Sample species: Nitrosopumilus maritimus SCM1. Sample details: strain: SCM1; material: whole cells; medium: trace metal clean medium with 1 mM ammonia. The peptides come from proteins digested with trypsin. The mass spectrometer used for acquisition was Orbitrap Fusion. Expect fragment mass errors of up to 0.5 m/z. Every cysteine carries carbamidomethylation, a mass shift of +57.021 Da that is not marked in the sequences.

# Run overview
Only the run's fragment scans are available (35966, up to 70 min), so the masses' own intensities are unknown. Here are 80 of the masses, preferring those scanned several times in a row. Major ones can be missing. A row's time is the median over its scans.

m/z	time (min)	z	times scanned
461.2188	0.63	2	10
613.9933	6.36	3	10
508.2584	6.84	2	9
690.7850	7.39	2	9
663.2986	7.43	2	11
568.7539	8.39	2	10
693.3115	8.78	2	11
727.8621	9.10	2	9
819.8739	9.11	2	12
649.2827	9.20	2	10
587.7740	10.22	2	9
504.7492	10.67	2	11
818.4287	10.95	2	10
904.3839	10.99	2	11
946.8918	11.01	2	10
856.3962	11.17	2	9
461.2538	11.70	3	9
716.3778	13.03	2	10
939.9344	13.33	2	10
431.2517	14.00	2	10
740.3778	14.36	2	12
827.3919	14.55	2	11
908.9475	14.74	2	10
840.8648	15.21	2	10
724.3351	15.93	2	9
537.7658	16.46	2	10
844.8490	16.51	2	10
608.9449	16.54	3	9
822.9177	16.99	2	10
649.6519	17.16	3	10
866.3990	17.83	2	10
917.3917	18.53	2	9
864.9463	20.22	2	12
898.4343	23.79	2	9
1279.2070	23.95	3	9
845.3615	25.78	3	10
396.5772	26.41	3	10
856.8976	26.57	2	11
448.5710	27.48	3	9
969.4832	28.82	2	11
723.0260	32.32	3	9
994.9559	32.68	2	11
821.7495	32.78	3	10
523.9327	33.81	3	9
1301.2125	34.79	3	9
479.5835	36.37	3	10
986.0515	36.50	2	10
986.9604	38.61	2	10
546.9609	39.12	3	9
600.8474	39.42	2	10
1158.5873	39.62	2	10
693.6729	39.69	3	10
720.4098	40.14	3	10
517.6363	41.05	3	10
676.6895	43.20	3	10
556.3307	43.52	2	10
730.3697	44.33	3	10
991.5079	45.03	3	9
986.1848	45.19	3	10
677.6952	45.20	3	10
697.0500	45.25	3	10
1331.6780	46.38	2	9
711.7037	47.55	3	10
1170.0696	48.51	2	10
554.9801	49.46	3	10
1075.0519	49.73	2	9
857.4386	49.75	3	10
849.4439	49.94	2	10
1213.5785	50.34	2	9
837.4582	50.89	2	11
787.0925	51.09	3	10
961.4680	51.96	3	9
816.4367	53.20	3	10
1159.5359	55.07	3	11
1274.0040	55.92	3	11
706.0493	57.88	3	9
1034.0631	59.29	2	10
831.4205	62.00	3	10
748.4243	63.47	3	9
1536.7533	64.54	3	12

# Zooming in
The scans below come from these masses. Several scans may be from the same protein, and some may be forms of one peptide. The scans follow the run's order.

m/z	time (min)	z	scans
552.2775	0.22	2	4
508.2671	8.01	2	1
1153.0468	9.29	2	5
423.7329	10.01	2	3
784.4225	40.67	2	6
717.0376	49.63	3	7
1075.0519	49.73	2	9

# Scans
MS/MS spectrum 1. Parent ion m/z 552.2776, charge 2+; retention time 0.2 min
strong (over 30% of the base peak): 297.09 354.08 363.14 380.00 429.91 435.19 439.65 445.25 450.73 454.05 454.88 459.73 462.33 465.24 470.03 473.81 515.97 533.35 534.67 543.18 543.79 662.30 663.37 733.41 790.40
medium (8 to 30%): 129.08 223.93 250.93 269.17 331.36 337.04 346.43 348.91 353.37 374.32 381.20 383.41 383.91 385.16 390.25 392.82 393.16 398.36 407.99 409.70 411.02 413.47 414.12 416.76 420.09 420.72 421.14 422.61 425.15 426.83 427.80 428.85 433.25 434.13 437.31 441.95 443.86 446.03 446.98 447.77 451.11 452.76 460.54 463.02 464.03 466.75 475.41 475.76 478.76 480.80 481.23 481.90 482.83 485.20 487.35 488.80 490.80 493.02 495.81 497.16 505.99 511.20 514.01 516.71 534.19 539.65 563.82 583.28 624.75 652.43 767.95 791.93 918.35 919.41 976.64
Proposed peptides:
1. QGQGAEVASTR - very strong, 99%
Source protein: Large ribosomal subunit protein uL4 (rpl4, A9A5J3)
Fragment annotation: parent-18^2 at 543.18 | y5 at 533.35 | y6 at 662.30 | b3-17 at 297.09 | y7 at 733.41 | y8 at 790.40 | y9^2 at 459.73 | y3 at 363.14 | b5-17 at 425.15 | y5 iso1 at 534.19

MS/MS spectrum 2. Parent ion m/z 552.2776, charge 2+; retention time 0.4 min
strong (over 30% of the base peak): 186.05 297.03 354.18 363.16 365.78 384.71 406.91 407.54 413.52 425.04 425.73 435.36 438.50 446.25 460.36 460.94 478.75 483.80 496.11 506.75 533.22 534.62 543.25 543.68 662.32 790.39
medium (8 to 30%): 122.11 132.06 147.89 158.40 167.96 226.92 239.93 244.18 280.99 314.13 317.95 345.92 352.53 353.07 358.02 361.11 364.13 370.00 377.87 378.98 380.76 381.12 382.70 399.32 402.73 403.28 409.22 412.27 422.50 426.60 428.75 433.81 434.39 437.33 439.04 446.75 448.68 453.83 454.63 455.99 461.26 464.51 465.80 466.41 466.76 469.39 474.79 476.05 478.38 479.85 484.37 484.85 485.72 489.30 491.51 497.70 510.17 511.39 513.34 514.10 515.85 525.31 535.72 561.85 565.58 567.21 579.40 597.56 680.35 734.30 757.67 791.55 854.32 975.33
The same precursor as scan 1 and at about the same time. The peaks in common include scan 1's y3, y5, y6 and y8.
Proposed peptides:
1. QGQGAEVASTR - very strong, 99%
Source protein: Large ribosomal subunit protein uL4 (rpl4, A9A5J3)
Fragment annotation: y3 at 363.16 | parent-18^2 at 543.25 | y5 at 533.22 | y6 at 662.32 | y8 at 790.39 | b2 at 186.05 | b2-18 at 167.96 | y8 iso1 at 791.55 | y3 iso1 at 364.13 | b4-18 at 353.07 | b3 at 314.13

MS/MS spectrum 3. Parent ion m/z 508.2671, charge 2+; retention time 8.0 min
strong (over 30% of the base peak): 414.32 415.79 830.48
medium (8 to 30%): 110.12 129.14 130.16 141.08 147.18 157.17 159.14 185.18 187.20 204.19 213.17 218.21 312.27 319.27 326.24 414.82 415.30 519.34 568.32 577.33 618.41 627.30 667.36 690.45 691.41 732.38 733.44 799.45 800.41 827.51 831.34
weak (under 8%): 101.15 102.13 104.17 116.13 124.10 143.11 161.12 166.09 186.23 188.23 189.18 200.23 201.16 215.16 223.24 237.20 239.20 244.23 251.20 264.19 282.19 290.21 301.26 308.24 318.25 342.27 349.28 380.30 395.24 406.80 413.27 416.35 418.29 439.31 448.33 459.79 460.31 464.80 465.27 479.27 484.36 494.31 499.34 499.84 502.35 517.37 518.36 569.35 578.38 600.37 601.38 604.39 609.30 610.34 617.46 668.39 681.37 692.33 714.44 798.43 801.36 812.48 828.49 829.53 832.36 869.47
Proposed peptides:
1. STHLEVMAK - very strong, 99%
Source protein: Large ribosomal subunit protein uL4 (rpl4, A9A5J3)
Fragment annotation: y7^2 at 414.32 | y6 at 690.45 | y1-18 at 129.14 | y1 at 147.18 | imm(H) at 110.12 | b3 at 326.24 | y5 at 577.33 | b6 at 667.36 | y2 at 218.21 | b5 at 568.32 | y7 at 827.51 | y6 iso1 at 691.41 | b7 at 798.43 | b4 at 439.31 | b3-18 at 308.24 | y4 at 448.33 | y7 iso1 at 828.49 | a2 at 161.12 | y3 at 349.28 | b2 at 189.18 | b6 iso1 at 668.39 | b5 iso1 at 569.35 | y2-17 at 201.16 | y5 iso1 at 578.38 | y2-18 at 200.23 | imm(M) at 104.17 | b8 at 869.47

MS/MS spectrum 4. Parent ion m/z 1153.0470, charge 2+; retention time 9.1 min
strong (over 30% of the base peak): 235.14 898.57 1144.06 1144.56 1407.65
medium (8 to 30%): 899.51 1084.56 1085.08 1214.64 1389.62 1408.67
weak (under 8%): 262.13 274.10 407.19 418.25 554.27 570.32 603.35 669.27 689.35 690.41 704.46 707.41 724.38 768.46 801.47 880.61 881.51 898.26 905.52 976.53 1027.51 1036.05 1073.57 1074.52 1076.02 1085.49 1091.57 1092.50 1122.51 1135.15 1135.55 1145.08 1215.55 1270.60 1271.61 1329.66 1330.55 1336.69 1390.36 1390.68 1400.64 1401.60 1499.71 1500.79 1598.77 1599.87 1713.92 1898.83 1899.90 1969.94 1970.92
Proposed peptides:
1. HPTAGQDVVADSNDPPTGQGVSR - very strong, 99%
Source protein: Large ribosomal subunit protein uL4 (rpl4, A9A5J3)
Fragment annotation: y9 at 898.57 | parent-18^2 at 1144.06 | b2 at 235.14 | b14 at 1407.65 | y9 iso1 at 899.51 | b14-18 at 1389.62 | y12 at 1214.64 | b14 iso1 at 1408.67 | y22^2 at 1084.56 | b11 at 1091.57 | y14 at 1400.64 | y16 at 1598.77 | b9 at 905.52 | y15 at 1499.71 | y13 at 1329.66 | y12 iso1 at 1215.55 | y9-17 at 881.51 | y21^2 at 1036.05 | b11-18 at 1073.57 | b7 at 707.41 | y6 at 603.35 | y16 iso1 at 1599.87 | b7-18 at 689.35 | y14 iso1 at 1401.60 | y13 iso1 at 1330.55 | b10 at 976.53 | y15 iso1 at 1500.79 | y4 at 418.25 | y8 at 801.47 | b4 at 407.19 | b11 iso1 at 1092.50

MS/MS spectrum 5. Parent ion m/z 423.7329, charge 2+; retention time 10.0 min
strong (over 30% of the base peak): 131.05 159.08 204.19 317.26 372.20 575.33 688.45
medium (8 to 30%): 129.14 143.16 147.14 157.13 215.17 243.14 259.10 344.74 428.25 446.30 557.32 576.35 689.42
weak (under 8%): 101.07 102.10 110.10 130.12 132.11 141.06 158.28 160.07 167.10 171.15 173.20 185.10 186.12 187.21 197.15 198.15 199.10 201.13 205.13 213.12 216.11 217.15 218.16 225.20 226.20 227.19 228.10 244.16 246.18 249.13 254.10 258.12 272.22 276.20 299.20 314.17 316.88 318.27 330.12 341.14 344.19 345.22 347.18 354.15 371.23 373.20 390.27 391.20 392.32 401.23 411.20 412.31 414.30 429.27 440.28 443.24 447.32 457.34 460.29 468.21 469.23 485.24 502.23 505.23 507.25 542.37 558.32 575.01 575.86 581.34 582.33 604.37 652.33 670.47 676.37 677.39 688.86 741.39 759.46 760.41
Proposed peptides:
1. SAIEEIGK - very strong, 99%
Source protein: Large ribosomal subunit protein uL4 (rpl4, A9A5J3)
Fragment annotation: a2 at 131.05 | y5 at 575.33 | y6 at 688.45 | b2 at 159.08 | y2 at 204.19 | y3 at 317.26 | y4 at 446.30 | y5-18 at 557.32 | y1 at 147.14 | y1-18 at 129.14 | y4-18 at 428.25 | y6^2 at 344.74 | y2-18 at 186.12 | y7 at 759.46 | y4 iso1 at 447.32 | b4 at 401.23 | y7 iso1 at 760.41 | b3 at 272.22 | b3-18 at 254.10 | b2-18 at 141.06 | y3-18 at 299.20

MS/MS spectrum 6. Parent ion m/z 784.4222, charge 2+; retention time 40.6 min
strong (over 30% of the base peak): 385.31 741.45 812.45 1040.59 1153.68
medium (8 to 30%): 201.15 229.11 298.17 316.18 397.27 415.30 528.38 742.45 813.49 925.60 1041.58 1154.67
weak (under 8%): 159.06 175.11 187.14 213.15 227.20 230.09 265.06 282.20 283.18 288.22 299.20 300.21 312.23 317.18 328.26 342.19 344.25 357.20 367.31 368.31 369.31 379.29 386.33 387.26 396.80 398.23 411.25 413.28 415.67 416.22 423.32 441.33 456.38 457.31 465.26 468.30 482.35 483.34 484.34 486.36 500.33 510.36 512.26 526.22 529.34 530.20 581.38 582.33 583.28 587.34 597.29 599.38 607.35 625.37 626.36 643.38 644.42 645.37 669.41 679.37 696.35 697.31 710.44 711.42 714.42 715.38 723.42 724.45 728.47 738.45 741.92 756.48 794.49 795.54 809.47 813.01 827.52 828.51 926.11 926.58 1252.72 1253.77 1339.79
Proposed peptides:
1. DLSVLDLAPGSDPIR - very strong, 99%
Source protein: Large ribosomal subunit protein uL4 (rpl4, A9A5J3)
Fragment annotation: y7 at 741.45 | y8 at 812.45 | y11 at 1153.68 | y10 at 1040.59 | y3 at 385.31 | b4-18 at 397.27 | b3-18 at 298.17 | y9 at 925.60 | y11 iso1 at 1154.67 | y10 iso1 at 1041.58 | b4 at 415.30 | b2 at 229.11 | b3 at 316.18 | b5 at 528.38 | a2 at 201.15 | b5-18 at 510.36 | b6-18 at 625.37 | b6 at 643.38 | b4-18 iso1 at 398.23 | b7 at 756.48 | y3 iso1 at 386.33 | y1 at 175.11 | b8 at 827.52 | y13 at 1339.79 | b8-18 at 809.47 | y6 at 644.42 | b7-18 at 738.45 | y4-18 at 482.35 | b5 iso1 at 529.34 | y6 iso1 at 645.37 | b8 iso1 at 828.51

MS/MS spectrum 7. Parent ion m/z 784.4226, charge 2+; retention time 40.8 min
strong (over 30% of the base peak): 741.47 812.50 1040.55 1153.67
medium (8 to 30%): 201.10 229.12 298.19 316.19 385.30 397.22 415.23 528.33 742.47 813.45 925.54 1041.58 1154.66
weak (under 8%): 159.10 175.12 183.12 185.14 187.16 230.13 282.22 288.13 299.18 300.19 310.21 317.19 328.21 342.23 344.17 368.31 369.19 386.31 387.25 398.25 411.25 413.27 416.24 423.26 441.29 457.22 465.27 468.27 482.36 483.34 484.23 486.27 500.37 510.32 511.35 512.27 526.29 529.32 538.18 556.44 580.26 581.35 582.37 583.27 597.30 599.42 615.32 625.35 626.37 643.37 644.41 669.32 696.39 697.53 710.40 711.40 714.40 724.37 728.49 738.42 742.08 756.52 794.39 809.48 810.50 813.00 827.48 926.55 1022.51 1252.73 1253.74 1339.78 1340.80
Same precursor as scan 6 and at about the same time. The peaks in common include scan 6's y3, y6, y7, y8, y9, y10, y11 and y13.
Proposed peptides:
1. DLSVLDLAPGSDPIR - very strong, 99%
Source protein: Large ribosomal subunit protein uL4 (rpl4, A9A5J3)
Fragment annotation: y7 at 741.47 | y8 at 812.50 | y11 at 1153.67 | y10 at 1040.55 | b4-18 at 397.22 | b3-18 at 298.19 | y3 at 385.30 | y9 at 925.54 | y10 iso1 at 1041.58 | y11 iso1 at 1154.66 | b4 at 415.23 | b3 at 316.19 | a2 at 201.10 | b2 at 229.12 | b5 at 528.33 | b5-18 at 510.32 | y9 iso1 at 926.55 | b6-18 at 625.35 | b6 at 643.37 | y6 at 644.41 | y12 at 1252.73 | y7-17 at 724.37 | y3 iso1 at 386.31 | b4-18 iso1 at 398.25 | y13 at 1339.78 | b7-18 at 738.42 | b8 at 827.48 | y3-17 at 368.31 | y4-18 at 482.36 | y1 at 175.12 | y12 iso1 at 1253.74 | b8-18 at 809.48 | b7 at 756.52 | b5-18 iso1 at 511.35 | y13 iso1 at 1340.80 | b5 iso1 at 529.32 | b8-18 iso1 at 810.50 | b4 iso1 at 416.24

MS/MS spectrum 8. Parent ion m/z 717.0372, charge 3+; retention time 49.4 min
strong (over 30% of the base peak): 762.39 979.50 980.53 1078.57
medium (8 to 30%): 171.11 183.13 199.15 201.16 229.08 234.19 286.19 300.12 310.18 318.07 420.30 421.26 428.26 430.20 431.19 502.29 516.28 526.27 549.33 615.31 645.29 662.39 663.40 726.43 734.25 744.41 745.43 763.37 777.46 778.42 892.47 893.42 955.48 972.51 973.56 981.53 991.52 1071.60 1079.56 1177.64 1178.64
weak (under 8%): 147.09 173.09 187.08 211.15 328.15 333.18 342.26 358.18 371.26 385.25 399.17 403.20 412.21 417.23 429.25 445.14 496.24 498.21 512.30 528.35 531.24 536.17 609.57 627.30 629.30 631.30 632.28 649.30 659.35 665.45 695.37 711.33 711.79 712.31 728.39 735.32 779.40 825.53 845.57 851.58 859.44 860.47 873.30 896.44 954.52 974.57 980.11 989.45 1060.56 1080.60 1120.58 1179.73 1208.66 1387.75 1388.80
Proposed peptides:
1. VEGIESFPIVVSDDIESVSK - very strong, 99%
Source protein: Large ribosomal subunit protein uL4 (rpl4, A9A5J3)
Fragment annotation: y9 at 979.50 | y10 at 1078.57 | b7 at 762.39 | y10 iso1 at 1079.56 | y11 at 1177.64 | y8 at 892.47 | b9 at 972.51 | b7-18 or b14^2 at 744.41 | y5 at 549.33 | a2 at 201.16 | y4 at 420.30 | b2 at 229.08 | y11 iso1 at 1178.64 | b9 iso1 at 973.56 | y6 at 662.39 | y8 iso1 at 893.42 | b7 iso1 at 763.37 | y2 at 234.19 | b6 at 615.31 | y7 at 777.46 | b3 at 286.19 | b10 at 1071.60 | y4 iso1 at 421.26 | y3 at 333.18 | y13 at 1387.75 | b8 at 859.44 | y1 at 147.09 | b9-18 at 954.52 | b5 at 528.35 | y13 iso1 at 1388.80 | y10-18 at 1060.56 | b4 at 399.17 | a4 at 371.26

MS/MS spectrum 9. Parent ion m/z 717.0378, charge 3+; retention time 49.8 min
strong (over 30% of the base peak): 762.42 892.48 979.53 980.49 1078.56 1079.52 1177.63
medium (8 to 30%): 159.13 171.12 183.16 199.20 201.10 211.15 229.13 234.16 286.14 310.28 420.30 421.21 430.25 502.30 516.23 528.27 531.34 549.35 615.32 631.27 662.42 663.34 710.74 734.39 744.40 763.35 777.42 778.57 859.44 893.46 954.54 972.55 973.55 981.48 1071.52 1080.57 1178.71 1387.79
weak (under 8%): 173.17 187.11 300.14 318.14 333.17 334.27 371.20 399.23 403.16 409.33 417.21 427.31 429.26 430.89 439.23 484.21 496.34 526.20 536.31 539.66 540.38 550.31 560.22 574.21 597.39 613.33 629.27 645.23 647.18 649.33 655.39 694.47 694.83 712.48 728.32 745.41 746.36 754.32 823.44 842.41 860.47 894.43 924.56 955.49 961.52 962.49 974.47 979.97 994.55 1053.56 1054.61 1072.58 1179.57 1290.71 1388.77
The same precursor as scan 8 and at about the same time. The peaks in common include scan 8's y5, y6, y7, y8, y9, y10, y11 and y13.
Proposed peptides:
1. VEGIESFPIVVSDDIESVSK - very strong, 99%
Source protein: Large ribosomal subunit protein uL4 (rpl4, A9A5J3)
Fragment annotation: y9 at 979.53 | y10 at 1078.56 | y10 iso1 at 1079.52 | b7 at 762.42 | y11 at 1177.63 | y8 at 892.48 | b9 at 972.55 | a2 at 201.10 | y7 at 777.42 | b6 at 615.32 | b2 at 229.13 | y4 at 420.30 | y8 iso1 at 893.46 | b7-18 or b14^2 at 744.40 | y11 iso1 at 1178.71 | y5 at 549.35 | b9 iso1 at 973.55 | y6 at 662.42 | b9-18 at 954.54 | b8^2 at 430.25 | y13 at 1387.79 | b7 iso1 at 763.35 | b3 at 286.14 | b2-18 at 211.15 | b8 at 859.44 | y2 at 234.16 | a7 at 734.39 | y7 iso1 at 778.57 | b10 at 1071.52 | b5 at 528.27 | y13 iso1 at 1388.77 | b8 iso1 at 860.47 | y9-17 at 962.49 | b6-18 at 597.39 | b4 at 399.23 | b10^2 at 536.31 | y13^2 at 694.47 | b9-18 iso1 at 955.49 | b10-18 at 1053.56 | y12 at 1290.71 | y3 at 333.17 | y5 iso1 at 550.31 | b10-18 iso1 at 1054.61 | b10 iso1 at 1072.58

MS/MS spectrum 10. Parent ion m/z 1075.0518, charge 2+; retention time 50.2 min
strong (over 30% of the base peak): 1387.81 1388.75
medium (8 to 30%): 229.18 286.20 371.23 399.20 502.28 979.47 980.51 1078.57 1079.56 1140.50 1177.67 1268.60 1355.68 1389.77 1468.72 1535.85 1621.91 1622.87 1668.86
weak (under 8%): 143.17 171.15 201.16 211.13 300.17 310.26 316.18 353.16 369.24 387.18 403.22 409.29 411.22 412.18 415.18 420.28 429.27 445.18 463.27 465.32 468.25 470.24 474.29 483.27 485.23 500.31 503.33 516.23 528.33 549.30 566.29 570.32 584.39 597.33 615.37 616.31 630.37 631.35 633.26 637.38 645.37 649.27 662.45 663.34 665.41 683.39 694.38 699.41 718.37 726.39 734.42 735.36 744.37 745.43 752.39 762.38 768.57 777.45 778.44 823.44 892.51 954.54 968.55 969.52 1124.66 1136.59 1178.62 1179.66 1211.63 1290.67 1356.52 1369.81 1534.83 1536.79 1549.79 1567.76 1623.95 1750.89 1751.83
Same neutral mass as scan 8, in a different charge state. Recurring here: that scan's y5, y6, y7, y8, y9, y10, y11 and y13.
Proposed peptides:
1. VEGIESFPIVVSDDIESVSK - very strong, 99%
Source protein: Large ribosomal subunit protein uL4 (rpl4, A9A5J3)
Fragment annotation: y13 at 1387.81 | y13 iso1 at 1388.75 | b13-17 at 1355.68 | y9 at 979.47 | y10 at 1078.57 | b3 at 286.20 | a4 at 371.23 | y11 at 1177.67 | y10 iso1 at 1079.56 | b2 at 229.18 | y9 iso1 at 980.51 | y15 at 1621.91 | b4 at 399.20 | y5 at 549.30 | b7 at 762.38 | y11 iso1 at 1178.62 | y14 at 1534.83 | b6 at 615.37 | b7-18 at 744.37 | y16 iso1 at 1751.83 | a7 at 734.42 | b9-18 at 954.54 | y16 at 1750.89 | y6 at 662.45 | y4 at 420.28 | y12 at 1290.67 | y3-17 at 316.18 | y6-17 at 645.37 | b13-17 iso1 at 1356.52 | b6-18 at 597.33 | b5 at 528.33 | y4-17 at 403.22 | a2 at 201.16 | y8 at 892.51 | y13^2 at 694.38 | b2-18 at 211.13 | a5 at 500.31 | y7 at 777.45 | y13-18 at 1369.81

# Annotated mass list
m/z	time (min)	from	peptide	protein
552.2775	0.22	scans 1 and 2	QGQGAEVASTR	rpl4
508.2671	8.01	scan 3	STHLEVMAK	rpl4
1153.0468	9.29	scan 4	HPTAGQDVVADSNDPPTGQGVSR	rpl4
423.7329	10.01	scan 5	SAIEEIGK	rpl4
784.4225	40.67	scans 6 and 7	DLSVLDLAPGSDPIR	rpl4
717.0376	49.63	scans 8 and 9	VEGIESFPIVVSDDIESVSK	rpl4
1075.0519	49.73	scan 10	VEGIESFPIVVSDDIESVSK	rpl4

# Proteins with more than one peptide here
- Scans 1, 2, 3, 4, 5, 6, 7, 8, 9 and 10: 6 peptides of Large ribosomal subunit protein uL4 (rpl4, A9A5J3). These scans cover residues 50-72, 84-94, 141-160, 230-244, 251-258 and 261-269 of its 271 residues.